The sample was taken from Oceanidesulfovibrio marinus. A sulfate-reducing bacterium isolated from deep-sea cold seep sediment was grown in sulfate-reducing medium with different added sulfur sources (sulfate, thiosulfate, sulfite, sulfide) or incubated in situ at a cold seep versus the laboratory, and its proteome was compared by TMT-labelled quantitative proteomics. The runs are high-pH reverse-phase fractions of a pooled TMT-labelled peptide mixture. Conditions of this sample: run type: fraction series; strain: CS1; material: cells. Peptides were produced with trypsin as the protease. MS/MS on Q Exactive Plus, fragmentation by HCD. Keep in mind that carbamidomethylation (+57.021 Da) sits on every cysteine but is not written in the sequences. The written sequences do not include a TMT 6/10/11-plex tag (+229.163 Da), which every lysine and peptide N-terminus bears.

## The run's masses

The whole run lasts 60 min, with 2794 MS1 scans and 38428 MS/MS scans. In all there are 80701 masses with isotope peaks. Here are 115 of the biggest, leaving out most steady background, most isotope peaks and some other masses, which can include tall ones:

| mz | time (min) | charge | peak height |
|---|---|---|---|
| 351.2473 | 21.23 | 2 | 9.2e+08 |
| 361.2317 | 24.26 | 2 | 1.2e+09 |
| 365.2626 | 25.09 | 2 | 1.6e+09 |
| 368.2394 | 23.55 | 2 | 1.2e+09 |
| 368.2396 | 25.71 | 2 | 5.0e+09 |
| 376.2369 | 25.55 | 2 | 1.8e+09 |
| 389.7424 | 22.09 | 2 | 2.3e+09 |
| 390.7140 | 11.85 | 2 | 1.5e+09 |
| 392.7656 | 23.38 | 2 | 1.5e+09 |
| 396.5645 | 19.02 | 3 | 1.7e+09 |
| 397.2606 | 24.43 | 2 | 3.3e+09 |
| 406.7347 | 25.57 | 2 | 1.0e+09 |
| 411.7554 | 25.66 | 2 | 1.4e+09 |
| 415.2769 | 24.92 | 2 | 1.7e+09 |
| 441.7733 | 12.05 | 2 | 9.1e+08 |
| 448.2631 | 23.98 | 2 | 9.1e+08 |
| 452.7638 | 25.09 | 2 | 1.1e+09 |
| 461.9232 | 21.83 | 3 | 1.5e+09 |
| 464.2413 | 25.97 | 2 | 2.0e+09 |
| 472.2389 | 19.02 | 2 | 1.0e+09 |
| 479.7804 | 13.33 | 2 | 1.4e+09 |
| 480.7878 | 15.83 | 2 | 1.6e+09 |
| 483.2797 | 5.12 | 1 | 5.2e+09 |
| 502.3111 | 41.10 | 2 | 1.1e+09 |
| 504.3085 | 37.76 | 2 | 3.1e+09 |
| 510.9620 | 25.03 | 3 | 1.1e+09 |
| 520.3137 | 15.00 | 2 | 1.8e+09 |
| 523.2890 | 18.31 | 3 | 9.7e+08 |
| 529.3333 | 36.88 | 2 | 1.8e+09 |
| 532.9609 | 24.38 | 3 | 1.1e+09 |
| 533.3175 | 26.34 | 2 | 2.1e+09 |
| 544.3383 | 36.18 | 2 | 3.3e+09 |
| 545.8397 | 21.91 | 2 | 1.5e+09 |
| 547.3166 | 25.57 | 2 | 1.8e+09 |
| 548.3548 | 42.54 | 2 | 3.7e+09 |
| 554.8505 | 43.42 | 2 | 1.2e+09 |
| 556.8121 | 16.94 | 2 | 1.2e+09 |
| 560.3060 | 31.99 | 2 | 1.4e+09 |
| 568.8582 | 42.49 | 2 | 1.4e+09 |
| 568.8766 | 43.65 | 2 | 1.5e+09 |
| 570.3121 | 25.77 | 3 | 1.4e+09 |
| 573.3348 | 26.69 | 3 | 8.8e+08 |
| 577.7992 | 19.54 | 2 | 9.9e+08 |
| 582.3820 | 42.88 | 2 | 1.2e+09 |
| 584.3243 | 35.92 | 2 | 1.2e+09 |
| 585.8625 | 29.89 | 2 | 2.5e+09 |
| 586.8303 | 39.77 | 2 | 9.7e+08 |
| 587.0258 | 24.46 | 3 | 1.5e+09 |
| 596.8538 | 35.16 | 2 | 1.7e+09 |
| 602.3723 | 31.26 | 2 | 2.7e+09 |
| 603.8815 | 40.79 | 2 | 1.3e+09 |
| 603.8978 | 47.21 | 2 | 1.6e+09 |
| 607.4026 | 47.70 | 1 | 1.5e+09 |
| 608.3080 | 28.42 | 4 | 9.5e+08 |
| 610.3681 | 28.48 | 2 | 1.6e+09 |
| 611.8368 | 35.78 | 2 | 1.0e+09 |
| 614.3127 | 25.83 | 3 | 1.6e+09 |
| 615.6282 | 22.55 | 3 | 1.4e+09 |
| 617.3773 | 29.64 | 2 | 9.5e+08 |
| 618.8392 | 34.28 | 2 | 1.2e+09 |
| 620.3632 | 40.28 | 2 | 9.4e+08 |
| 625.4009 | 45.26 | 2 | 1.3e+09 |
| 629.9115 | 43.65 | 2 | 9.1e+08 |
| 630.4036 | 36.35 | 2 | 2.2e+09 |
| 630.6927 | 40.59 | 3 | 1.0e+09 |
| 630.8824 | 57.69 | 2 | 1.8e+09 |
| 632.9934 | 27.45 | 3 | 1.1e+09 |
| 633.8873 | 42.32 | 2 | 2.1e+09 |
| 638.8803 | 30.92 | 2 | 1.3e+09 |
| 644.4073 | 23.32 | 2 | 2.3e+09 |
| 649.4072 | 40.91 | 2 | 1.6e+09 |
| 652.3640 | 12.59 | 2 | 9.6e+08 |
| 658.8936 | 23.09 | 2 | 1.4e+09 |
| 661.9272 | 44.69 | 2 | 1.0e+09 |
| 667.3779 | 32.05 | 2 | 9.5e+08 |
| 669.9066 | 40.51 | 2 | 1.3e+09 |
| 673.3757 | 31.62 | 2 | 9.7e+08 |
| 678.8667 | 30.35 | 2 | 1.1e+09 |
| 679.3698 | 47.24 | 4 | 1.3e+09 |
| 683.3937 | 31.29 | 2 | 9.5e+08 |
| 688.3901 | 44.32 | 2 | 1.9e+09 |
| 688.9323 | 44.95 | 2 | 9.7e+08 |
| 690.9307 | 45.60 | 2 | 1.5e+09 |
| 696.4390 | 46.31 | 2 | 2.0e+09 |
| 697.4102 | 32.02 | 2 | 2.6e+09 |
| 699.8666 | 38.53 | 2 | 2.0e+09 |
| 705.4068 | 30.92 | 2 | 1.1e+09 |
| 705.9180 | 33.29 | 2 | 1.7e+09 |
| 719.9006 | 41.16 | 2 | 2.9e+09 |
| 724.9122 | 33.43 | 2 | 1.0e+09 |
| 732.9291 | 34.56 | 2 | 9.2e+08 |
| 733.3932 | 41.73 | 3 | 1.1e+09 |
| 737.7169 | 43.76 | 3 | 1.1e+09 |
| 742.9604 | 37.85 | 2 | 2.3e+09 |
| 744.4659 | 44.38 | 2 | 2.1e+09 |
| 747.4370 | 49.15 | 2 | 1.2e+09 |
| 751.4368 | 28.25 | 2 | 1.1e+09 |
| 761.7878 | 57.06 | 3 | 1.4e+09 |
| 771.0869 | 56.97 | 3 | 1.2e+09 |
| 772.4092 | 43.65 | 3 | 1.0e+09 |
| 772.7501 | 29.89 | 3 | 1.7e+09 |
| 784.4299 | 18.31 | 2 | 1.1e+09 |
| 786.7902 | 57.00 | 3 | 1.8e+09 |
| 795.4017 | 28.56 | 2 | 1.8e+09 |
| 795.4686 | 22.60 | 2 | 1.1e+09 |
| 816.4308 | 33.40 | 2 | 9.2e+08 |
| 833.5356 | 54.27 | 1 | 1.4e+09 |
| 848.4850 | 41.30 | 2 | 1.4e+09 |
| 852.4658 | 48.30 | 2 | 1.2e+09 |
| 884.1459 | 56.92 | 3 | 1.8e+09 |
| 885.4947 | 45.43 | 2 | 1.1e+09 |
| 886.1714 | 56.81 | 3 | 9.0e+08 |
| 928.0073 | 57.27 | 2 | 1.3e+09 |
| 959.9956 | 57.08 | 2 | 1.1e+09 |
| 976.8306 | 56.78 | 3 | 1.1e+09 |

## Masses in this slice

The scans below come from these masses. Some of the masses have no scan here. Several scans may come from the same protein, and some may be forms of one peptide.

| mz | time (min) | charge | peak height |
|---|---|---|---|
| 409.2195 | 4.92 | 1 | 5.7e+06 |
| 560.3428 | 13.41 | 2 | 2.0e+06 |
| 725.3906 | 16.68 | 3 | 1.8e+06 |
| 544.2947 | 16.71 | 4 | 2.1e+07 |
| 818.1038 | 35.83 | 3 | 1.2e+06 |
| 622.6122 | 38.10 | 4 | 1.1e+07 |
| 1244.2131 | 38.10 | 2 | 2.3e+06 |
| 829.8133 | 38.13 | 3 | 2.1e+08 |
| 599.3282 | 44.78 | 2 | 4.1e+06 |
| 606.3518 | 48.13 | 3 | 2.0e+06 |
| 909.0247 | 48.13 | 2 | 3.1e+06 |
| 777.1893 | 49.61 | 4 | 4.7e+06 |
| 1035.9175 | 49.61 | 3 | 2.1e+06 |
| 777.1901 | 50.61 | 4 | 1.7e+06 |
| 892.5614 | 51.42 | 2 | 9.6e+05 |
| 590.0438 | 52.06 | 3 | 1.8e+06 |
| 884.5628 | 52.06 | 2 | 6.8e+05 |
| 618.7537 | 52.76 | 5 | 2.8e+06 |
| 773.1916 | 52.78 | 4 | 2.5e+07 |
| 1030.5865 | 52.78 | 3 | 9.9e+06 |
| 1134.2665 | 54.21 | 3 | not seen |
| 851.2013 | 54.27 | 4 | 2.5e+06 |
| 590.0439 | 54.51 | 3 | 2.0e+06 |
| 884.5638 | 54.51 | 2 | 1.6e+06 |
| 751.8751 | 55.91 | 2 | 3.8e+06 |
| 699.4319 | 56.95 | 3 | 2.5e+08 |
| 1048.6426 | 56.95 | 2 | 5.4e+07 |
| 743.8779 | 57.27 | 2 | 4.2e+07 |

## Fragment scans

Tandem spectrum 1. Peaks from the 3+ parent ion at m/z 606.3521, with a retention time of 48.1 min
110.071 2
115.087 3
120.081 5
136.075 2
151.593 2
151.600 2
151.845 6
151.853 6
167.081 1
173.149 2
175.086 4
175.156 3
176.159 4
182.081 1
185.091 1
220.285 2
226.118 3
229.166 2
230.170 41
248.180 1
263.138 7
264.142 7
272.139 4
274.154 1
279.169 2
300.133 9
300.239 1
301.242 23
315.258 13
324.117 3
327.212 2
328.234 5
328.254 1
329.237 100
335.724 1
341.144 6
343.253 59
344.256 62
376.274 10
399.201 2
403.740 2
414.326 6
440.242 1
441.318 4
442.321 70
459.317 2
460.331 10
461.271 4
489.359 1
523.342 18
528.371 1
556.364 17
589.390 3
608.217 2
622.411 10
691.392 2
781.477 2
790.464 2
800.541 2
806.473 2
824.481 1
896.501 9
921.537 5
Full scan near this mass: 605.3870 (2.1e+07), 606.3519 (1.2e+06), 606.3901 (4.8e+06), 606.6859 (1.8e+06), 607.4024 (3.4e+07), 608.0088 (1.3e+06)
Peptide matches:
#1 IVNPQDPW[+15.9949]VFK, probability 90%
What each peak is: imm(F) at 120.081, intact tag at 230.170, a1+ at 315.258, internal-PQD at 341.144, b1+ at 343.253, y1+ at 376.274, internal-PW[+15.9949]V at 399.201, a2+ at 414.326, b2+ at 442.321, y5++ at 461.271, y2+ at 523.342, a3+ at 528.371, b3+ at 556.364, y3+ at 622.411, b5+ at 781.477, y4-H2O+ at 806.473, y4+ at 824.481, b6+ at 896.501, y5+ at 921.537

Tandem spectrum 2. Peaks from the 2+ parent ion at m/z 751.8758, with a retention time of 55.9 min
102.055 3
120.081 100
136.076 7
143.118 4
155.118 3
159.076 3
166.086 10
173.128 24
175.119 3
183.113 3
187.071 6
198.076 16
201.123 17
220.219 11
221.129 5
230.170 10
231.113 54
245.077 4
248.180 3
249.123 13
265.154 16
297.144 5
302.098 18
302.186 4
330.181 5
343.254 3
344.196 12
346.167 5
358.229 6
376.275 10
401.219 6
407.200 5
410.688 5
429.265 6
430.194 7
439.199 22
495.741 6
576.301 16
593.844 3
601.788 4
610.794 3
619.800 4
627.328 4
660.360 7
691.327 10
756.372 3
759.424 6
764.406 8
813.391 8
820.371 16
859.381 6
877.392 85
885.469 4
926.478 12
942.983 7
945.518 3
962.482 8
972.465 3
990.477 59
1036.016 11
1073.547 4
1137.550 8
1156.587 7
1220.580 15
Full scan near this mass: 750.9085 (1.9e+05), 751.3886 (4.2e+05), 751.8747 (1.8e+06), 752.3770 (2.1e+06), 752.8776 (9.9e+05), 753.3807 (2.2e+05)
Peptide matches:
#1 QAM[+15.9949]DEGLFTVF, probability 99%
What each peak is: imm(E) at 102.055, imm(F) at 120.081, internal-EG-CO at 159.076, y1+ at 166.086, internal-TV-CO at 173.128, internal-TV-H2O at 183.113, internal-EG at 187.071, internal-TV at 201.123, internal-FT-CO at 221.129, intact tag at 230.170, internal-FT-H2O at 231.113, internal-DE at 245.077, internal-FT at 249.123, y2+ at 265.154, internal-DEG at 302.098, b1+ at 358.229, b2+ at 429.265, b3+ at 576.301, b4-CH4SO+ at 627.328, b4+ at 691.327, b5-CH4SO+ at 756.372, b6-CH4SO+ at 813.391, b5+ at 820.371, b6-H2O+ at 859.381, b6+ at 877.392, b7-CH4SO+ at 926.478, a7+ at 962.482, b7-H2O+ at 972.465, b7+ at 990.477, b8-CH4SO+ at 1073.547, b8+ at 1137.550, b9-H2O+ at 1220.580

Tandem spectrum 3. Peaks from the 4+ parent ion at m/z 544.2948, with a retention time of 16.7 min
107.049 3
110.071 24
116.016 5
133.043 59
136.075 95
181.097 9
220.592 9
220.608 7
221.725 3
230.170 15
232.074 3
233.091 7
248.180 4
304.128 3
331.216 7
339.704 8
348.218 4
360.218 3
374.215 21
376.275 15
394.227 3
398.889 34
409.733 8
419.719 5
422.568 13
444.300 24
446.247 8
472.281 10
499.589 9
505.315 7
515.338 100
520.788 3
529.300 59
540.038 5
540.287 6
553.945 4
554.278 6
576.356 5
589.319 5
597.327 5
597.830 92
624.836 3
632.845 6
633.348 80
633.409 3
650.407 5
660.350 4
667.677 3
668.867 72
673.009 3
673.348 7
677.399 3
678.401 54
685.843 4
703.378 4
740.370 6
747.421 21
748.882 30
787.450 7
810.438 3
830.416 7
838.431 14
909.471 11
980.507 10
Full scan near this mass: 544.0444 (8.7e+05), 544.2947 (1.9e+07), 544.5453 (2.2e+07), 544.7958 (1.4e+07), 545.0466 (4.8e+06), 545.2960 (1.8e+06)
Peptide matches:
#1 TLAYCAAHNRPNAEK, probability 99%
What each peak is: imm(H) at 110.071, imm(C(cam)) at 133.043, imm(Y) at 136.075, intact tag at 230.170, internal-CA at 232.074, b1+ at 331.216, y1+ at 376.275, y5++ at 394.227, y8+++ at 398.889, y9+++ at 422.568, b2+ at 444.300, y10+++ at 446.247, y6++ at 472.281, y11+++ at 499.589, y2+ at 505.315, b3+ at 515.338, y7-NH3++ at 520.788, y7++ at 529.300, p-NH3++++ at 540.038, p-NH3++++ 13C at 540.287, y12+++ at 553.945, y12+++ 13C at 554.278, y3+ at 576.356, y8-NH3++ at 589.319, y8++ at 597.830, y9-NH3++ at 624.836, y9++ at 633.348, a4+ at 650.407, y10-NH3++ at 660.350, y10++ at 668.867, b4+ at 678.401, b10-NH3++ at 685.843, y11-NH3++ at 740.370, y11++ at 748.882, y5+ at 787.450, a5+ at 810.438, y12++ at 830.416, b5+ at 838.431, b6+ at 909.471, b7+ at 980.507

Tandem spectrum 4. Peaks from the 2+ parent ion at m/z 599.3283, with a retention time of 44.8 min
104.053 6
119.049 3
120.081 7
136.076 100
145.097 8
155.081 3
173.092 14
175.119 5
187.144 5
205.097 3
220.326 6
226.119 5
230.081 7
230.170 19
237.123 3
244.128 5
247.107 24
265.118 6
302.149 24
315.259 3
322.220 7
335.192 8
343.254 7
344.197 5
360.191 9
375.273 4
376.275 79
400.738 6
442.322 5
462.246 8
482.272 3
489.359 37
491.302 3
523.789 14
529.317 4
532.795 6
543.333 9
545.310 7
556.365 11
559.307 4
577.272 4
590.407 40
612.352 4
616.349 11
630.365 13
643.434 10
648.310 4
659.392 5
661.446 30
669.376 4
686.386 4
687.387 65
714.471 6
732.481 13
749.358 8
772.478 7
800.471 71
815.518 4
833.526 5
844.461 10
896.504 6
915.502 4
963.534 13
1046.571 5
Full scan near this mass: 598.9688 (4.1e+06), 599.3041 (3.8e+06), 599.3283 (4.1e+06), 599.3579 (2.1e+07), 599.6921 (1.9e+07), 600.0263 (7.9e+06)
Peptide matches:
#1 IVNPQDPW, probability 35%
#2 other, probability 65%
What each peak is: y1+ at 205.097, intact tag at 230.170, y2+ at 302.149, a1+ at 315.259, b1+ at 343.254, b2+ at 442.322, b3+ at 556.365, b6+ at 896.504

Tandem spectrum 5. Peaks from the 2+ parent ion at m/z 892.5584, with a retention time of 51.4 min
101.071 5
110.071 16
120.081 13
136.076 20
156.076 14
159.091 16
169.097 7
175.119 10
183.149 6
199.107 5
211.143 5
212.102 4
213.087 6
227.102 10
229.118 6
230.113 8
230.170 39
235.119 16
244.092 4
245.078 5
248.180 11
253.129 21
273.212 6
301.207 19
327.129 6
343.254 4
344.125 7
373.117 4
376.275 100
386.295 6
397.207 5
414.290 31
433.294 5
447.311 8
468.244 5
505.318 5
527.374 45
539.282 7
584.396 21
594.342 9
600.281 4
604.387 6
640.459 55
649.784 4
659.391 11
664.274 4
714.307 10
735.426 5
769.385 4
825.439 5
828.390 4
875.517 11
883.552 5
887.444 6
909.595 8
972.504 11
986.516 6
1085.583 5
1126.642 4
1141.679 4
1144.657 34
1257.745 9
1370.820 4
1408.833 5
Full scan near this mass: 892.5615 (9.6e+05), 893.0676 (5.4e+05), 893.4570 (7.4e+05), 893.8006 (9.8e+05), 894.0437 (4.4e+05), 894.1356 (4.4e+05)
Peptide matches:
#1 AIILPATPAIW[+31.9898]K, probability 90%
What each peak is: imm(W) at 159.091, internal-PA at 169.097, internal-LP-CO at 183.149, internal-TP at 199.107, internal-LP at 211.143, intact tag at 230.170, a1+ at 273.212, b1+ at 301.207, y1+ at 376.275, a2+ at 386.295, b2+ at 414.290, b3+ at 527.374, y2+ at 594.342, b4+ at 640.459, y5+ at 875.517, p-H2O++ at 883.552, b7+ at 909.595, y8-H2O+ at 1126.642, y8+ at 1144.657, y9+ at 1257.745, y10+ at 1370.820, b11+ at 1408.833

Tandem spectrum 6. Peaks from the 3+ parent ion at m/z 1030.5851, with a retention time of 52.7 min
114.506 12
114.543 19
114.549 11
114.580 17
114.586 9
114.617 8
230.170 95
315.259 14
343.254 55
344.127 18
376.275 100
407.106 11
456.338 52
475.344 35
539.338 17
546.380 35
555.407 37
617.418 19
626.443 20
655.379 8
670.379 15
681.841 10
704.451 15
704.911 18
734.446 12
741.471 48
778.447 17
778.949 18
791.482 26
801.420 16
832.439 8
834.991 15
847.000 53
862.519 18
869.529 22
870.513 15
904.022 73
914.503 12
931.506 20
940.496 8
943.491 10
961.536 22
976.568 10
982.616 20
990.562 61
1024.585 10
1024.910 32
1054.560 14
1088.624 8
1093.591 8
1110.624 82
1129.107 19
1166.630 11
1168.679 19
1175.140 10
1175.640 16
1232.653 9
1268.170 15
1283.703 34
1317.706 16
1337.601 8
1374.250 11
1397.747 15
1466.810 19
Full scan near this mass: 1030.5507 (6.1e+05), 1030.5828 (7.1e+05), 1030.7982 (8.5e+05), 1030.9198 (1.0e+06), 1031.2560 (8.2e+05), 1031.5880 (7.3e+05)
Peptide matches:
#1 LIVADQIADDNPQKPVLMMYK, probability 99%
What each peak is: intact tag at 230.170, a1+ at 315.259, b1+ at 343.254, y1+ at 376.275, b2+ at 456.338, y2+ at 539.338, b3+ at 555.407, b4+ at 626.443, y3+ at 670.379, y8++ at 734.446, b5+ at 741.471, y4+ at 801.420, y10++ at 847.000, b6+ at 869.529, y11++ at 904.022, y5+ at 914.503, y12++ at 961.536, b7+ at 982.616, b14++ at 990.562, p-H2O+++ at 1024.585, p-NH3+++ at 1024.910, y14++ at 1054.560, b16++ at 1088.624, y7-NH3+ at 1093.591, y7+ at 1110.624, y16-NH3++ at 1166.630, b9+ at 1168.679, y16++ at 1175.140, y16++ 13C at 1175.640, y17++ at 1232.653, y18++ at 1268.170, b10+ at 1283.703, y19++ at 1317.706, y20++ at 1374.250, b11+ at 1397.747

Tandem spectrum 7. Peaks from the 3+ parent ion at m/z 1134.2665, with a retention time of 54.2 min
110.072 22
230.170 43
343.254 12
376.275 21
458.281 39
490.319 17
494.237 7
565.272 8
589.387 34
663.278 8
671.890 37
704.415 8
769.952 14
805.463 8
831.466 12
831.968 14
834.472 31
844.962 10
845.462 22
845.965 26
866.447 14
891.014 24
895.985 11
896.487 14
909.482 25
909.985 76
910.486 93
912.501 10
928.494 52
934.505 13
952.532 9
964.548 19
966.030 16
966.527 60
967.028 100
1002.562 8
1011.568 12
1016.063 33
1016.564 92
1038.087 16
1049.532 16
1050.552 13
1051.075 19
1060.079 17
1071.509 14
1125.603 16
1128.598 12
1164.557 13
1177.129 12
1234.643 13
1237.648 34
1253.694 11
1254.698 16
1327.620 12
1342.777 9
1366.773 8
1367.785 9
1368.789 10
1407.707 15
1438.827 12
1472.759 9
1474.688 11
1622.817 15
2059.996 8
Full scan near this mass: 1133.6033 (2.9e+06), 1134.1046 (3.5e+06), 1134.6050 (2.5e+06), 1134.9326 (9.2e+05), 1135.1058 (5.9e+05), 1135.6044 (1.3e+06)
Peptide matches:
#1 LNAGGGLDGKPVELFFYDDETDVNK, probability 99%
What each peak is: intact tag at 230.170, b1+ at 343.254, y1+ at 376.275, y2+ at 490.319, y3+ at 589.387, y4+ at 704.415, y5+ at 805.463, b8-NH3+ at 910.486, y6+ at 934.505, b9-H2O+ at 966.527, y7+ at 1049.532, p-NH3+++ at 1128.598, y8+ at 1164.557, y17++ at 1237.648, y9+ at 1327.620, y23++ at 1472.759, y10+ at 1474.688, y15+ at 2059.996

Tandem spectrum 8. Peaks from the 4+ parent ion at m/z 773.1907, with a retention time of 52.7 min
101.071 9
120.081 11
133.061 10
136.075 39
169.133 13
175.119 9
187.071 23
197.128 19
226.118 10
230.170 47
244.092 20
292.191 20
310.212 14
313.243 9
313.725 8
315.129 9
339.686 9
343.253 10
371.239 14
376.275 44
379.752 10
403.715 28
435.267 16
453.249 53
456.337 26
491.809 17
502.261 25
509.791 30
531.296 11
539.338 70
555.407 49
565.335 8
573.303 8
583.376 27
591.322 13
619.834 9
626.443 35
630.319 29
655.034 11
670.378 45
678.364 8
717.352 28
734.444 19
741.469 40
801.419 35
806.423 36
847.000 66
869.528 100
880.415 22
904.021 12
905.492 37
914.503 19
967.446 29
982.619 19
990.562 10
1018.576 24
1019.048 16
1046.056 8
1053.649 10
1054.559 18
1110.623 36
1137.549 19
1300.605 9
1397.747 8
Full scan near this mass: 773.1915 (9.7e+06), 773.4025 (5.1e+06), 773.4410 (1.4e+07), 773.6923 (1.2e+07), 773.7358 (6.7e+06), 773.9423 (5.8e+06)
The same neutral mass as scan 6, at another charge and at about the same time. The peaks in common include that scan's y3+, y4+, y5+, y7+, y8++, y10++, y11++ and y14++.
Peptide matches:
#1 LIVADQIADDNPQKPVLMMYK, probability 99%
What each peak is: imm(Q) at 101.071, imm(Y) at 136.075, internal-PV-CO at 169.133, internal-AD at 187.071, internal-PV at 197.128, internal-PQ at 226.118, intact tag at 230.170, internal-DQ at 244.092, internal-PVL at 310.212, internal-ADQ at 315.129, b1+ at 343.253, y1+ at 376.275, b2+ at 456.337, y2+ at 539.338, b3+ at 555.407, internal-PQK at 583.376, b4+ at 626.443, y3+ at 670.378, y8++ at 734.444, b5+ at 741.469, y4+ at 801.419, y10++ at 847.000, b6+ at 869.528, y11++ at 904.021, y5+ at 914.503, b7+ at 982.619, b14++ at 990.562, y13++ at 1019.048, y14-NH3++ at 1046.056, b8+ at 1053.649, y14++ at 1054.559, y7+ at 1110.623, b11+ at 1397.747
Probable co-eluting peptide: ETAFQVLYGLSYSGAPTER, 3+, precursor 773.40. Ions: y1+ at 175.119, y4+ at 502.261, b3+ at 531.296, y6+ at 630.319, b4+ at 678.364, y7+ at 717.352, b5+ at 806.423, y8+ at 880.415, b6+ at 905.492, y9+ at 967.446, b7+ at 1018.576, y11+ at 1137.549

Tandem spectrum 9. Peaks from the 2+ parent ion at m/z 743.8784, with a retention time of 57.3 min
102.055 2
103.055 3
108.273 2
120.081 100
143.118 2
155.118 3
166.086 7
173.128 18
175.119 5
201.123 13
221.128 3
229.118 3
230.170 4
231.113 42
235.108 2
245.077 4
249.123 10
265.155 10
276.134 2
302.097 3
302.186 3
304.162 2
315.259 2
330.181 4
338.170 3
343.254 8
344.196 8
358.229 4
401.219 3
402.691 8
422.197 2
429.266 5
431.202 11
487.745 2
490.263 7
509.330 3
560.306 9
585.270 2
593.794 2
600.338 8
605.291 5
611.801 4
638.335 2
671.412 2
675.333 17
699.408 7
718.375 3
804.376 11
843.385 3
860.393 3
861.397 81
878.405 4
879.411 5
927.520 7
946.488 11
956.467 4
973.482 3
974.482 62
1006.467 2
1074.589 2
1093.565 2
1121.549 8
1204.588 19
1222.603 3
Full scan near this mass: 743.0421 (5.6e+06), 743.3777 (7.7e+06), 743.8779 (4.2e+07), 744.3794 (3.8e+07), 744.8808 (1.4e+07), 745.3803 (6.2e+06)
Relative to scan 2, the neutral mass is about 15.99 Da lighter. Recurring here: that scan's b1+, b2+, y1+ and y2+. Shifted by that mass: that scan's b3+ to 560.306, b4+ to 675.333, b5+ to 804.376, b6+ to 861.397, b7+ to 974.482.
Peptide matches:
#1 QAMDEGLFTVF, probability 99%
What each peak is: imm(E) at 102.055, imm(F) at 120.081, y1+ at 166.086, internal-TV-CO at 173.128, internal-TV at 201.123, internal-FT-CO at 221.128, intact tag at 230.170, internal-FT-H2O at 231.113, internal-DE at 245.077, internal-FT at 249.123, y2+ at 265.155, internal-DEG at 302.097, b1+ at 358.229, b2+ at 429.266, b3+ at 560.306, b4+ at 675.333, b5+ at 804.376, b6-H2O+ at 843.385, b6+ at 861.397, a7+ at 946.488, b7-H2O+ at 956.467, b7+ at 974.482, b8+ at 1121.549, b9-H2O+ at 1204.588, b9+ at 1222.603

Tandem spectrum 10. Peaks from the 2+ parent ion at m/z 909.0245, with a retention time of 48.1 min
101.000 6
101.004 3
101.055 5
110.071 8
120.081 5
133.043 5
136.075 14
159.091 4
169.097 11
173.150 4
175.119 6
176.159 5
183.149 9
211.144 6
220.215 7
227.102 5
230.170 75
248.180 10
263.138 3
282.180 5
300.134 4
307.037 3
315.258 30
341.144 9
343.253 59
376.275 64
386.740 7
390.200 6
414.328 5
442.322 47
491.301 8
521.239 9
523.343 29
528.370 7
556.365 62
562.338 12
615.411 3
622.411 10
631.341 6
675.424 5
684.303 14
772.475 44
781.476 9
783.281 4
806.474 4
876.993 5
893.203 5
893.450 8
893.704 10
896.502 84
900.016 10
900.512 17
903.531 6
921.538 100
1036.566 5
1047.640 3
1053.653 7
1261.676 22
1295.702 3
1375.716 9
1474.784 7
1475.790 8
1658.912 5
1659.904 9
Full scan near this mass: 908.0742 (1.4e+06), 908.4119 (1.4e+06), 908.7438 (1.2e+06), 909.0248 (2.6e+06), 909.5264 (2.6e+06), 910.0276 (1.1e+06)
Same neutral mass as scan 1, at another charge and at about the same time. Shared peaks include scan 1's b2+, b3+, b5+, b6+, y1+, y2+, y3+ and y5+.
Peptide matches:
#1 IVNPQDPW[+15.9949]VFK, probability 70%
#2 other, probability 30%
What each peak is: imm(F) at 120.081, imm(W) at 159.091, intact tag at 230.170, internal-PW[+15.9949] at 300.134, a1+ at 315.258, internal-PQD at 341.144, b1+ at 343.253, y1+ at 376.275, a2+ at 414.328, b2+ at 442.322, y2+ at 523.343, a3+ at 528.370, b3+ at 556.365, y3+ at 622.411, y8++ at 631.341, b5+ at 781.476, y4-H2O+ at 806.474, b6+ at 896.502, p-H2O++ at 900.016, p-NH3++ at 900.512, y5+ at 921.538, y6+ at 1036.566, y8+ at 1261.676, y9+ at 1375.716, y10+ at 1474.784, y10+ 13C at 1475.790

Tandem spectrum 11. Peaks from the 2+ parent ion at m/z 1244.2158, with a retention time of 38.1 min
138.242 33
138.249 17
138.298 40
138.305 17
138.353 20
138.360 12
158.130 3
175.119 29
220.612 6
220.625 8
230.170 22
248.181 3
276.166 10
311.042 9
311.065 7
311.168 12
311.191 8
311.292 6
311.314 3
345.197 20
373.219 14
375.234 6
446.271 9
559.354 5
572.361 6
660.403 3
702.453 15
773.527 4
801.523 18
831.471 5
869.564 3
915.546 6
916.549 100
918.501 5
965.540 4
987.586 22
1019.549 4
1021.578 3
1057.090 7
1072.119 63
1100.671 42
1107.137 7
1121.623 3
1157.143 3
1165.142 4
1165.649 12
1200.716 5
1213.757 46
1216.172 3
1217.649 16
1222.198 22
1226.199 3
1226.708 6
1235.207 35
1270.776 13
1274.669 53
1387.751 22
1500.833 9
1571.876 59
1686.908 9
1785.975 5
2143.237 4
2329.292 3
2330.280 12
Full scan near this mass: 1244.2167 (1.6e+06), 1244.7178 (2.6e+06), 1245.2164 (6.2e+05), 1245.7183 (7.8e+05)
Peptide matches:
#1 DKVDAIIGPTTSGNTLAVTR, probability 99%
What each peak is: y1+ at 175.119, intact tag at 230.170, y2+ at 276.166, b1+ at 345.197, y3+ at 375.234, y4+ at 446.271, y5+ at 559.354, internal-KVD at 572.361, y6+ at 660.403, b2+ at 702.453, a3+ at 773.527, b3+ at 801.523, y8+ at 831.471, b4+ at 916.549, y9+ at 918.501, b5+ at 987.586, y10+ at 1019.549, b16++ at 1021.578, b17++ at 1057.090, y19++ at 1072.119, b6+ at 1100.671, b19++ at 1157.143, b7+ at 1213.757, y12+ at 1217.649, p-H2O++ at 1235.207, b8+ at 1270.776, y13+ at 1274.669, y14+ at 1387.751, y15+ at 1500.833, y16+ at 1571.876, y17+ at 1686.908, y18+ at 1785.975, y19+ at 2143.237

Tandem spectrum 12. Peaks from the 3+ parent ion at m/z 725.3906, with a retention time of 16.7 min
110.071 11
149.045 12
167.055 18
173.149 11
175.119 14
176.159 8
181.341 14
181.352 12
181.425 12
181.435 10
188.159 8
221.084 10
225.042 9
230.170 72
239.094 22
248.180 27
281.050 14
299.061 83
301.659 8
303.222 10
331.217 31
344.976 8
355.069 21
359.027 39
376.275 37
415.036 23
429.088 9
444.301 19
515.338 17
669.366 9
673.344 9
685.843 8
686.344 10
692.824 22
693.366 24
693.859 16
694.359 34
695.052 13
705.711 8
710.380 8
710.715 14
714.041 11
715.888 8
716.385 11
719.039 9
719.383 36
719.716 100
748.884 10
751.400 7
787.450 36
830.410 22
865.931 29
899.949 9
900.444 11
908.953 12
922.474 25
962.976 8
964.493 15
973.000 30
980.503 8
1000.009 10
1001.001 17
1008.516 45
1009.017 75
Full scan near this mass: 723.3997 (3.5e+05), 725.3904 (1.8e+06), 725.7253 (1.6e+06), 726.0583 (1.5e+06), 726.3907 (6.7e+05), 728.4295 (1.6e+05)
The same neutral mass as scan 3, at another charge and at about the same time. Recurring here: scan 3's b1+, b2+, b3+, b7+, y1+, y5+, y11++ and y12++.
Peptide matches:
#1 TLAYCAAHNRPNAEK, probability 99%
What each peak is: imm(H) at 110.071, intact tag at 230.170, a1+ at 303.222, b1+ at 331.217, y1+ at 376.275, b2+ at 444.301, b3+ at 515.338, b10-NH3++ at 685.843, b10-NH3++ 13C at 686.344, b10++ at 694.359, p-H2O+++ at 719.383, p-NH3+++ at 719.716, y11++ at 748.884, y5+ at 787.450, y12++ at 830.410, y13++ at 865.931, b14++ at 899.949, b14++ 13C at 900.444, y14++ at 922.474, b7+ at 980.503

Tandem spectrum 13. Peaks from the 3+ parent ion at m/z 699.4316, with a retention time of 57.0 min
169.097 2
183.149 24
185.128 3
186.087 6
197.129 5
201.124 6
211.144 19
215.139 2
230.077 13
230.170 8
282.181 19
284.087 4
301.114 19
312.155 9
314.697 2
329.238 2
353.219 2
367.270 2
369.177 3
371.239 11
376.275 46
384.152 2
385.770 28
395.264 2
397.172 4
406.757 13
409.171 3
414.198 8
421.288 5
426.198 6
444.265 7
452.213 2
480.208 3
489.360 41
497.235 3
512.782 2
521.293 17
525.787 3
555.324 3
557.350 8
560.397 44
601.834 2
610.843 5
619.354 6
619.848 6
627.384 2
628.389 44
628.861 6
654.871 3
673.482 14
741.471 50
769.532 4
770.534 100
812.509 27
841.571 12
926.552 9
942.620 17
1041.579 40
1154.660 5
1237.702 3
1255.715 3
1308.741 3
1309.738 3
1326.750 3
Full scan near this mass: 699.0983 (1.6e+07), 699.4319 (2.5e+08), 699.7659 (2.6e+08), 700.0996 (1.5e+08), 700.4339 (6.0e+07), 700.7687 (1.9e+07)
Peptide matches:
#1 VDLALANDITAPLAIK, probability 99%
What each peak is: internal-AP at 169.097, internal-PL-CO at 183.149, internal-LA at 185.128, internal-AN at 186.087, internal-IT-H2O at 197.129, internal-PL at 211.144, internal-IT at 215.139, internal-ND at 230.077, intact tag at 230.170, internal-APL at 282.181, internal-AND at 301.114, b1+ at 329.238, internal-APLA at 353.219, y1+ at 376.275, y5++ at 385.770, internal-PLAI at 395.264, internal-LAND at 414.198, y6++ at 421.288, b2+ at 444.265, y2+ at 489.360, b3+ at 557.350, y3+ at 560.397, b4+ at 628.389, y4+ at 673.482, b5+ at 741.471, y5+ at 770.534, b6+ at 812.509, y6+ at 841.571, b7+ at 926.552, y7+ at 942.620, b8+ at 1041.579, b9+ at 1154.660, b10-H2O+ at 1237.702, b10+ at 1255.715, b11-H2O+ at 1308.741, b11-H2O+ 13C at 1309.738, b11+ at 1326.750

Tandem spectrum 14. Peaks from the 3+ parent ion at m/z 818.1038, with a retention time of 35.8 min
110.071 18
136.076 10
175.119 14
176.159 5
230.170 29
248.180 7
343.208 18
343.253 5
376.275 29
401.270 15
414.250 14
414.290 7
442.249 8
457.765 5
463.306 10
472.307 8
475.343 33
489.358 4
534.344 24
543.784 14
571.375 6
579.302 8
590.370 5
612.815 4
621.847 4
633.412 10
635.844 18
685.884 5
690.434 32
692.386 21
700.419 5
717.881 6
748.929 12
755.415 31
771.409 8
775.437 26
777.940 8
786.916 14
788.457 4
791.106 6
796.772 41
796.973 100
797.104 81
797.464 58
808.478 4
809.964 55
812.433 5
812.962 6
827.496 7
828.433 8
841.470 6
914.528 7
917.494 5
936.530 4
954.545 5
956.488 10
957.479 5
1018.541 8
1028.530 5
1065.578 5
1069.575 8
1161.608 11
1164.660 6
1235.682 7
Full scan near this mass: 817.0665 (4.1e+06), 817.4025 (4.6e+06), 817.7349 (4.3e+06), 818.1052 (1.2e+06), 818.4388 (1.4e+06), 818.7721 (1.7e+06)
Peptide matches:
#1 M[+15.9949]QLGIETPLYM[+15.9949]SHGVASK, probability 99%
What each peak is: imm(H) at 110.071, imm(Y) at 136.076, intact tag at 230.170, y1+ at 376.275, y6++ at 414.250, y7++ at 457.765, y2+ at 463.306, y3+ at 534.344, y9++ at 612.815, y4+ at 633.412, y11-CH4SO++ at 685.884, y5+ at 690.434, y11++ at 717.881, b5+ at 788.457, p-CH4SO+++ at 796.772, p-CH4SO+++ 13C at 797.104, p-NH3+++ at 812.433, y6+ at 827.496, y7+ at 914.528, b6+ at 917.494, b7-CH4SO+ at 954.545, b7+ at 1018.541

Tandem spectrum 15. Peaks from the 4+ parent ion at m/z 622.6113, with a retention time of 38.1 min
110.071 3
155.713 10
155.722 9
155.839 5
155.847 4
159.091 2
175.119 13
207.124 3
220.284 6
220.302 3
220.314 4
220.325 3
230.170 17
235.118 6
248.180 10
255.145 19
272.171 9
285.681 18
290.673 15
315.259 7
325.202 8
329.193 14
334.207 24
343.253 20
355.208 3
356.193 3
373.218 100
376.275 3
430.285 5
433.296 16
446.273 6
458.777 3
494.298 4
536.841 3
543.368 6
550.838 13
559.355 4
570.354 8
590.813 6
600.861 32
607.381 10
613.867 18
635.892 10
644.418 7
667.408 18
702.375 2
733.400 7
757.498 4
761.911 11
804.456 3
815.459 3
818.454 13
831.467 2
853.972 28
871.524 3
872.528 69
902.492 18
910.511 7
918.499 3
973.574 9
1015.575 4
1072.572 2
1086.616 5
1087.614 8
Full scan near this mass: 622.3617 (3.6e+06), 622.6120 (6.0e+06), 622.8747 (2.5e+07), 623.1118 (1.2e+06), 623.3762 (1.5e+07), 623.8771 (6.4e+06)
The same neutral mass as scan 11, at another charge and at about the same time. Shared peaks include that scan's y1+, y4+, y5+, y8+ and y9+.
Peptide matches:
#1 DKVDAIIGPTTSGNTLAVTR, probability 90%
What each peak is: y1+ at 175.119, intact tag at 230.170, y4+ at 446.273, b4++ at 458.777, b5++ at 494.298, b6++ at 550.838, y5+ at 559.355, b7++ at 607.381, b8++ at 635.892, y8+ at 831.467, y9+ at 918.499
Probable co-eluting peptide: ISLTIDTPR, 2+, precursor 622.87. Ions: y2+ at 272.171, y3+ at 373.218, b2+ at 430.285, b3+ at 543.368, b4+ at 644.418, y6+ at 702.375, b5+ at 757.498, y7+ at 815.459, b6+ at 872.528, y8+ at 902.492, b7+ at 973.574

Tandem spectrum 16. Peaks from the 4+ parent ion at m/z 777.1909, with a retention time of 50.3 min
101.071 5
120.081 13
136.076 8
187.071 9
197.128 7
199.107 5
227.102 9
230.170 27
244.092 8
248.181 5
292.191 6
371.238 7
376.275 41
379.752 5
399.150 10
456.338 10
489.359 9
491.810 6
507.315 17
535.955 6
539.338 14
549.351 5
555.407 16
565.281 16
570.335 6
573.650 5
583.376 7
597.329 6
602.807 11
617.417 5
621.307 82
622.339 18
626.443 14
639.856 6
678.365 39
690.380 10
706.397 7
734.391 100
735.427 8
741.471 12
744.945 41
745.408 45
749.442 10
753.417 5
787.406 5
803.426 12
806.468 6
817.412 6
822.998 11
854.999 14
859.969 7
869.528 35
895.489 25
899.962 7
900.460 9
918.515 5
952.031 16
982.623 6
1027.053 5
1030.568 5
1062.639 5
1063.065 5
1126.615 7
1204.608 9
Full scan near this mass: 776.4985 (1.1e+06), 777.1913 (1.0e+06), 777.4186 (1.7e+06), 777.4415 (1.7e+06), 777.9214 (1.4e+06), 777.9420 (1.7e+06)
Compared with scan 8, the neutral mass is about 16.00 Da heavier. Shared peaks include that scan's b2+, b3+, b4+, b5+, b6+, b7+, y1+ and y2+. Shifted by that mass, divided by the ion's charge: that scan's y4+ to 817.412, y7+ to 1126.615, y10++ to 854.999, y13++ to 1027.053.
Peptide matches:
#1 LIVADQIADDNPQKPVLM[+15.9949]MYK, probability 60%
#2 LIVADQIADDNPQKPVLMM[+15.9949]YK, probability 40%
Same sequence; the site is what is uncertain.
What each peak is for the leading candidate: imm(Q) at 101.071, imm(Y) at 136.076, intact tag at 230.170, y1+ at 376.275, b2+ at 456.338, y2+ at 539.338, b3+ at 555.407, y10+++ at 570.335, internal-PQK at 583.376, b4+ at 626.443, b5+ at 741.471, y4-CH4SO+ at 753.417, y9++ at 806.468, y4+ at 817.412, y10-CH4SO++ at 822.998, y10++ at 854.999, b6+ at 869.528, b7+ at 982.623, y13++ at 1027.053, b15-NH3++ at 1030.568, y7+ at 1126.615

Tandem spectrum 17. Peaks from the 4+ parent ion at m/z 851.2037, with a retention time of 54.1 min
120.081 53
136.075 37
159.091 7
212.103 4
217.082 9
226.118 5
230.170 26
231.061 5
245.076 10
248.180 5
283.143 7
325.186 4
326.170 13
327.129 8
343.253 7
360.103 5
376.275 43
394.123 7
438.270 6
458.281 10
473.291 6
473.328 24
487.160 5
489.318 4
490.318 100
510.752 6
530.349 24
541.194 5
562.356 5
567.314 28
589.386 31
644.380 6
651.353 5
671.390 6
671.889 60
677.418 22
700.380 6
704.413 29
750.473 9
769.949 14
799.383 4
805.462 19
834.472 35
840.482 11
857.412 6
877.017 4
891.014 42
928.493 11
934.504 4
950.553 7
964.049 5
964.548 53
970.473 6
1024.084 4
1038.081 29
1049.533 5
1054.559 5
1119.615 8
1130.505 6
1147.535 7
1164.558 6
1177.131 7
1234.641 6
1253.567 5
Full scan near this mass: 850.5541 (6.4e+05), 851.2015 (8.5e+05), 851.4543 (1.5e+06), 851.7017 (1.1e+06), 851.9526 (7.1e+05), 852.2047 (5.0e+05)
Compared with scan 7, this peptide measures about 1.01 Da heavier. Shared peaks include scan 7's y1+, y2+, y3+, y4+, y5+, y6+, y7+ and y8+.
Peptide matches:
#1 LN[+0.9840]AGGGLDGKPVELFFYDDETDVNK, probability 98%
What each peak is: imm(F) at 120.081, imm(Y) at 136.075, internal-TD at 217.082, intact tag at 230.170, internal-DD at 231.061, internal-DE at 245.076, internal-PVE at 326.170, b1+ at 343.253, internal-DDE at 360.103, y1+ at 376.275, internal-YDD at 394.123, b2+ at 458.281, y2-NH3+ at 473.291, y2+ at 490.318, internal-FYDD at 541.194, y3+ at 589.386, b10++ at 671.889, b6+ at 700.380, y4+ at 704.413, b12++ at 769.949, y5+ at 805.462, b13++ at 834.472, b14++ at 891.014, b8+ at 928.493, y6+ at 934.504, b15++ at 964.548, b16++ at 1038.081, y7+ at 1049.533, b17++ at 1119.615, y8-NH3+ at 1147.535, y8+ at 1164.558, b18++ at 1177.131, b19++ at 1234.641

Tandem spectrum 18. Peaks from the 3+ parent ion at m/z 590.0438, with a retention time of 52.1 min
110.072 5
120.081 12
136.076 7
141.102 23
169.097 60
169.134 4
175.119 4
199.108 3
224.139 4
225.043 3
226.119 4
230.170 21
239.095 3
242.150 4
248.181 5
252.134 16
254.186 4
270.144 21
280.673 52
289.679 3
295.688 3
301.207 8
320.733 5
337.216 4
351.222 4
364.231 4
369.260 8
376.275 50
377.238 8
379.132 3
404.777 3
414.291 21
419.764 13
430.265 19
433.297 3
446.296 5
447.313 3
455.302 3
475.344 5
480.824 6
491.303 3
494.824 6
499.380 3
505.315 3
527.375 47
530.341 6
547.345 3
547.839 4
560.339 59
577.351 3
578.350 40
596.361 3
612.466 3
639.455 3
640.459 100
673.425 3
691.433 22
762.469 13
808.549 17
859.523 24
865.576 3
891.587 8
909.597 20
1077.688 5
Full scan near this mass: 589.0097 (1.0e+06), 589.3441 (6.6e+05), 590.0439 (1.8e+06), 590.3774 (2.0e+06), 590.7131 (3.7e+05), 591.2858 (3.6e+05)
Compared with scan 5, this peptide measures about 15.99 Da lighter. Recurring here: scan 5's b1+, b2+, b3+, b4+, b7+ and y1+. Shifted by that mass: that scan's y2+ to 578.350, y5+ to 859.523.
Peptide matches:
#1 AIILPATPAIW[+15.9949]K, probability 90%
What each peak is: internal-PA-CO at 141.102, internal-PA at 169.097, internal-TP at 199.108, intact tag at 230.170, internal-PAT-H2O at 252.134, internal-PAT at 270.144, y2++ at 289.679, b1+ at 301.207, y1+ at 376.275, b2+ at 414.291, y5++ at 430.265, a3+ at 499.380, b3+ at 527.375, y2-H2O+ at 560.339, y2+ at 578.350, a4+ at 612.466, b4+ at 640.459, y3-H2O+ at 673.425, y3+ at 691.433, y4+ at 762.469, b6+ at 808.549, y5+ at 859.523, b7-H2O+ at 891.587, b7+ at 909.597, b9+ at 1077.688

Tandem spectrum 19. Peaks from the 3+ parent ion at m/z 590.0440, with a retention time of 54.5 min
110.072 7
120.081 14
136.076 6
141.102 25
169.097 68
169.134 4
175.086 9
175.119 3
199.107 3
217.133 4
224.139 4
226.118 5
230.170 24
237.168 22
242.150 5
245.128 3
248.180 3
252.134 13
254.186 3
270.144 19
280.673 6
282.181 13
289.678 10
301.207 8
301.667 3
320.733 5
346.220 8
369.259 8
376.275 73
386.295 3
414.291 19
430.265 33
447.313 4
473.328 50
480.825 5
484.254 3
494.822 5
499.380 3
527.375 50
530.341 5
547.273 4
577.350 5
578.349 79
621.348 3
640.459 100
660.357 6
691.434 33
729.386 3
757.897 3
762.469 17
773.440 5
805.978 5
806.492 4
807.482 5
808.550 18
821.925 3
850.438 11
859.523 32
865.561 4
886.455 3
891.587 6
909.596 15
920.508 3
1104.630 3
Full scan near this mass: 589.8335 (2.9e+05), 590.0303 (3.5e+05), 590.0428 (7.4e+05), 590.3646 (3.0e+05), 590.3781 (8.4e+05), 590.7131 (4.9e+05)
Same precursor as scan 18, but 2 min later. Shared peaks include scan 18's b7+, y1+, y2+, y2++, y3+, y4+, y5+ and y5++.
Peptide matches:
#1 AIILPATPAIW[+15.9949]K, probability 90%
What each peak is: internal-PA-CO at 141.102, internal-PA at 169.097, internal-TP at 199.107, intact tag at 230.170, internal-PAT-H2O at 252.134, internal-PAT at 270.144, internal-LPA at 282.181, y2++ at 289.678, b1+ at 301.207, y3++ at 346.220, y1+ at 376.275, a2+ at 386.295, b2+ at 414.291, y5++ at 430.265, internal-PAIW[+15.9949] at 484.254, a3+ at 499.380, b3+ at 527.375, y2+ at 578.349, b4+ at 640.459, y3+ at 691.434, y4+ at 762.469, b6+ at 808.550, y5+ at 859.523, b7-H2O+ at 891.587, b7+ at 909.596

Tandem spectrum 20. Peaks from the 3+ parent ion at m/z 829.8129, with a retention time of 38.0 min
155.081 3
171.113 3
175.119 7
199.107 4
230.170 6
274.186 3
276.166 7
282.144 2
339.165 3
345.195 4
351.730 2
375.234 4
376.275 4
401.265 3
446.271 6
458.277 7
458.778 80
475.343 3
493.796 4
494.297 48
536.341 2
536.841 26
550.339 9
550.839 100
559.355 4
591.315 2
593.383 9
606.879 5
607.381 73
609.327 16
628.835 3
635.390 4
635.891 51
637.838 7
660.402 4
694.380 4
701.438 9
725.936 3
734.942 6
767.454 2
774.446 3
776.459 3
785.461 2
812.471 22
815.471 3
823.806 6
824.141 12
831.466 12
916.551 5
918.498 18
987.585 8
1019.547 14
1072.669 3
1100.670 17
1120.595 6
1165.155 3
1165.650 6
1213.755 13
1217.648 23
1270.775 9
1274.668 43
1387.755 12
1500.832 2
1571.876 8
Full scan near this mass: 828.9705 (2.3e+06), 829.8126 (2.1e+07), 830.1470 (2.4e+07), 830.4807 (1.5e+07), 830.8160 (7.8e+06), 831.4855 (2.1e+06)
The same neutral mass as scan 11, in a different charge state and at about the same time. Recurring here: scan 11's y8+, y9+, y10+, y12+, y13+, y14+, y15+ and y16+.
Peptide matches:
#1 DKVDAIIGPTTSGNTLAVTR, probability 99%
What each peak is: internal-GP at 155.081, internal-IG at 171.113, y1+ at 175.119, internal-PT at 199.107, intact tag at 230.170, y2+ at 276.166, b1+ at 345.195, b2++ at 351.730, y3+ at 375.234, b3++ at 401.265, y4+ at 446.271, b4++ at 458.778, b5++ at 494.297, b6++ at 550.839, y5+ at 559.355, b7++ at 607.381, y12++ at 609.327, y13-H2O++ at 628.835, b8++ at 635.891, y13++ at 637.838, y6+ at 660.402, y14++ at 694.380, b10-H2O++ at 725.936, b10++ at 734.942, y7+ at 774.446, b11-H2O++ at 776.459, b11++ at 785.461, p-H2O+++ at 823.806, p-NH3+++ at 824.141, y8+ at 831.466, b4+ at 916.551, y9+ at 918.498, b5+ at 987.585, y10+ at 1019.547, a6+ at 1072.669, b6+ at 1100.670, y11+ at 1120.595, b7+ at 1213.755, y12+ at 1217.648, b8+ at 1270.775, y13+ at 1274.668, y14+ at 1387.755, y15+ at 1500.832, y16+ at 1571.876

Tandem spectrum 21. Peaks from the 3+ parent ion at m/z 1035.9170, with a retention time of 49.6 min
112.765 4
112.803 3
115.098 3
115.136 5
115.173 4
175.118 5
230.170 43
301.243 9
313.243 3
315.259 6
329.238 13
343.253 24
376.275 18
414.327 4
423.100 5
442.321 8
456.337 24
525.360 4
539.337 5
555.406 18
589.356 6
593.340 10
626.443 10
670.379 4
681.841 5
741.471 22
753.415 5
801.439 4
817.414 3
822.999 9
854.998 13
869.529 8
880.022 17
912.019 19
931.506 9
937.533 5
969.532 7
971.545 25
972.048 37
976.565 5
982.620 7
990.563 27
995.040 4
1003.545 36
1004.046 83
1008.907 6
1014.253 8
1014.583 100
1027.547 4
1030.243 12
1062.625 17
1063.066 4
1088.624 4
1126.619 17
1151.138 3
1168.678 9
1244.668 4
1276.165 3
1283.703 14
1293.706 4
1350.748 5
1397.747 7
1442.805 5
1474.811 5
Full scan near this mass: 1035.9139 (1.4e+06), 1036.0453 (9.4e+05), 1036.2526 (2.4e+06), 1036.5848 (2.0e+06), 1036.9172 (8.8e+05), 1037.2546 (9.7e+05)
Compared with scan 8, this peptide measures about 16.00 Da heavier. Recurring here: that scan's b5+, b6+, b7+, b11+, b14++, y1+, y2+ and y3+. Moved by the same mass, divided by the ion's charge: that scan's y4+ to 817.414, y7+ to 1126.619, y10++ to 854.998, y11++ to 912.019.
Peptide matches:
#1 LIVADQIADDNPQKPVLM[+15.9949]MYK, probability 98%
What each peak is: intact tag at 230.170, a1+ at 315.259, b1+ at 343.253, y1+ at 376.275, b2+ at 456.337, y2+ at 539.337, b3+ at 555.406, b4+ at 626.443, y3+ at 670.379, b5+ at 741.471, y4-CH4SO+ at 753.415, y4+ at 817.414, y10-CH4SO++ at 822.999, y10++ at 854.998, b6+ at 869.529, y11-CH4SO++ at 880.022, y11++ at 912.019, y12-CH4SO++ at 937.533, y12++ at 969.532, b7+ at 982.620, b14++ at 990.563, p-CH4SO+++ at 1014.583, p-NH3+++ at 1030.243, y7-CH4SO+ at 1062.625, b16++ at 1088.624, y7+ at 1126.619, b9+ at 1168.678, y18++ at 1276.165, b10+ at 1283.703, b11+ at 1397.747

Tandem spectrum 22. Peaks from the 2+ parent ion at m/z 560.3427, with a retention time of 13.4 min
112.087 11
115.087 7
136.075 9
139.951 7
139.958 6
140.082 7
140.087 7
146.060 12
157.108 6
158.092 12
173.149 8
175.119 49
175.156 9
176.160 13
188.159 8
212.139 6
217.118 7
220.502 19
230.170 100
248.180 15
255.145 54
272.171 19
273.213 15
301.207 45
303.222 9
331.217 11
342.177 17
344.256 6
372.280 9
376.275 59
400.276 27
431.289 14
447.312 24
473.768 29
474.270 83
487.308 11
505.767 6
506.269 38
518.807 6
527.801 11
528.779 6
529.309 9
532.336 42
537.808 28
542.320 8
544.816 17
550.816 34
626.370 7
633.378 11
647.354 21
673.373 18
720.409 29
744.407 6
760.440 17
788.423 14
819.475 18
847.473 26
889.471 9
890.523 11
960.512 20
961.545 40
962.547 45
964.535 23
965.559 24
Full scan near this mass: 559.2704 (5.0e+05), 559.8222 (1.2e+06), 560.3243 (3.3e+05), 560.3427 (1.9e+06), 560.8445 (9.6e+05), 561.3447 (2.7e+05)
Peptide matches:
#1 AVSGEAK, probability 95%
What each peak is: intact tag at 230.170, a1+ at 273.213, b1+ at 301.207, a2+ at 372.280, y1+ at 376.275, b2+ at 400.276, y2+ at 447.312, b3+ at 487.308, y4+ at 633.378, b5+ at 673.373, y5+ at 720.409, b6+ at 744.407, y6+ at 819.475

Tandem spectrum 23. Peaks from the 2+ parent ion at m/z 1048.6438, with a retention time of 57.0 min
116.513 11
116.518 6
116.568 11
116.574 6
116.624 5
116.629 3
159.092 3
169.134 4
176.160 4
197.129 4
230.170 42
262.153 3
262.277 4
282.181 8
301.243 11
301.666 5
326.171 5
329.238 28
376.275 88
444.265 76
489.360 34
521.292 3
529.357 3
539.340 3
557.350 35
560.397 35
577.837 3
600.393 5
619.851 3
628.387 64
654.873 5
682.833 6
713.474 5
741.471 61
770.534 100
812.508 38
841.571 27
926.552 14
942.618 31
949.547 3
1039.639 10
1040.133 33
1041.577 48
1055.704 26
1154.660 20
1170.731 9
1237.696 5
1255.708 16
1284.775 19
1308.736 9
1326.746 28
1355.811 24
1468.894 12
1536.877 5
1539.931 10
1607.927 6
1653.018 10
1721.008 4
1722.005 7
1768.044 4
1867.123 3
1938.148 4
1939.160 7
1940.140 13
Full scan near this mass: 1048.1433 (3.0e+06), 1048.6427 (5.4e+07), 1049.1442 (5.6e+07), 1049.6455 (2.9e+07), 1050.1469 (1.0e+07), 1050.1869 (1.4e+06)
The same neutral mass as scan 13, at another charge and at about the same time. Shared peaks include that scan's b10+, b11+, y1+, y2+, y3+, y5+, y6+ and y7+.
Peptide matches:
#1 VDLALANDITAPLAIK, probability 99%
What each peak is: intact tag at 230.170, internal-APL at 282.181, a1+ at 301.243, b1+ at 329.238, y1+ at 376.275, b2+ at 444.265, y2+ at 489.360, a3+ at 529.357, b3-H2O+ at 539.340, b3+ at 557.350, y3+ at 560.397, a4+ at 600.393, b4+ at 628.387, a5+ at 713.474, b5+ at 741.471, y5+ at 770.534, b6+ at 812.508, y6+ at 841.571, b7+ at 926.552, y7+ at 942.618, p-H2O++ at 1039.639, p-NH3++ at 1040.133, b8+ at 1041.577, y8+ at 1055.704, b9+ at 1154.660, y9+ at 1170.731, b10-H2O+ at 1237.696, b10+ at 1255.708, y10+ at 1284.775, b11-H2O+ at 1308.736, b11+ at 1326.746, y11+ at 1355.811, y12+ at 1468.894, b13+ at 1536.877, y13+ at 1539.931, b14+ at 1607.927, y14+ at 1653.018, b15+ at 1721.008, b15+ 13C at 1722.005, y15+ at 1768.044

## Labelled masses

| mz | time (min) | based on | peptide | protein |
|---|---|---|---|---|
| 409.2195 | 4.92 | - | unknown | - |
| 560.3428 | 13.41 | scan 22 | AVSGEAK | leuC |
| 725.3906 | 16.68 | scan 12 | TLAYCAAHNRPNAEK | leuC |
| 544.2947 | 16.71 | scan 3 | TLAYCAAHNRPNAEK | leuC |
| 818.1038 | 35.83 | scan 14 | M[+15.9949]QLGIETPLYM[+15.9949]SHGVASK | ABC transporter substrate-binding protein (A0ABX6NF42) |
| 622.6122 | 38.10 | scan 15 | DKVDAIIGPTTSGNTLAVTR | ABC transporter substrate-binding protein (A0ABX6NF42) |
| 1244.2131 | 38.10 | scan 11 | DKVDAIIGPTTSGNTLAVTR | ABC transporter substrate-binding protein (A0ABX6NF42) |
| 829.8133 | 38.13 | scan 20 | DKVDAIIGPTTSGNTLAVTR | ABC transporter substrate-binding protein (A0ABX6NF42) |
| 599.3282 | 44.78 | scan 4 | IVNPQDPW (only a guess) | ABC transporter substrate-binding protein (A0ABX6NF42), if the peptide is right |
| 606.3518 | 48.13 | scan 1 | IVNPQDPW[+15.9949]VFK | ABC transporter substrate-binding protein (A0ABX6NF42) |
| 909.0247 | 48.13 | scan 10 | IVNPQDPW[+15.9949]VFK (uncertain) | ABC transporter substrate-binding protein (A0ABX6NF42), if the peptide is right |
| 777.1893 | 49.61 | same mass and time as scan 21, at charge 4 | LIVADQIADDNPQKPVLM[+15.9949]MYK | ABC transporter substrate-binding protein (A0ABX6NF42) |
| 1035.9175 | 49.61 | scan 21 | LIVADQIADDNPQKPVLM[+15.9949]MYK | ABC transporter substrate-binding protein (A0ABX6NF42) |
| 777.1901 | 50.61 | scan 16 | LIVADQIADDNPQKPVLM[+15.9949]MYK (site uncertain) | ABC transporter substrate-binding protein (A0ABX6NF42) |
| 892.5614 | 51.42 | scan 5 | AIILPATPAIW[+31.9898]K | leuC |
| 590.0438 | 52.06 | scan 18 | AIILPATPAIW[+15.9949]K | leuC |
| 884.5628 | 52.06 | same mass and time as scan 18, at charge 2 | AIILPATPAIW[+15.9949]K | leuC |
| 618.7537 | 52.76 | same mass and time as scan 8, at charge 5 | LIVADQIADDNPQKPVLMMYK | ABC transporter substrate-binding protein (A0ABX6NF42) |
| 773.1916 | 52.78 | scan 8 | LIVADQIADDNPQKPVLMMYK | ABC transporter substrate-binding protein (A0ABX6NF42) |
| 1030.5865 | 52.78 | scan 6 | LIVADQIADDNPQKPVLMMYK | ABC transporter substrate-binding protein (A0ABX6NF42) |
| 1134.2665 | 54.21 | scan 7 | LNAGGGLDGKPVELFFYDDETDVNK | ABC transporter substrate-binding protein (A0ABX6NF42) |
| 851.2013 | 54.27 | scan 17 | LN[+0.9840]AGGGLDGKPVELFFYDDETDVNK | ABC transporter substrate-binding protein (A0ABX6NF42) |
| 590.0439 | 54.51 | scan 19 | AIILPATPAIW[+15.9949]K | leuC |
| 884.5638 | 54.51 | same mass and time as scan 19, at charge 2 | AIILPATPAIW[+15.9949]K | leuC |
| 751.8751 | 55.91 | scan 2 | QAM[+15.9949]DEGLFTVF | leuC |
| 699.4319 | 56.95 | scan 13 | VDLALANDITAPLAIK | leuC |
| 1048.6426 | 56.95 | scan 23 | VDLALANDITAPLAIK | leuC |
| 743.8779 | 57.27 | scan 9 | QAMDEGLFTVF | leuC |

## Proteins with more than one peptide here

- Scans 1, 6, 7, 8, 11, 14, 15, 16, 17, 20 and 21: 5 peptides of ABC transporter substrate-binding protein (E8L03_09810, A0ABX6NF42). These scans cover residues 61-85, 97-116, 134-144, 241-258 and 278-298 of its 385 residues. Scans 4 and 10 may belong here too.
- Scans 2, 3, 5, 9, 12, 13, 18, 19, 22 and 23: 5 peptides of 3-isopropylmalate dehydratase large subunit (leuC, A0A6P1ZH56). These scans cover residues 14-20, 29-44, 234-248 and 326-348 of its 419 residues.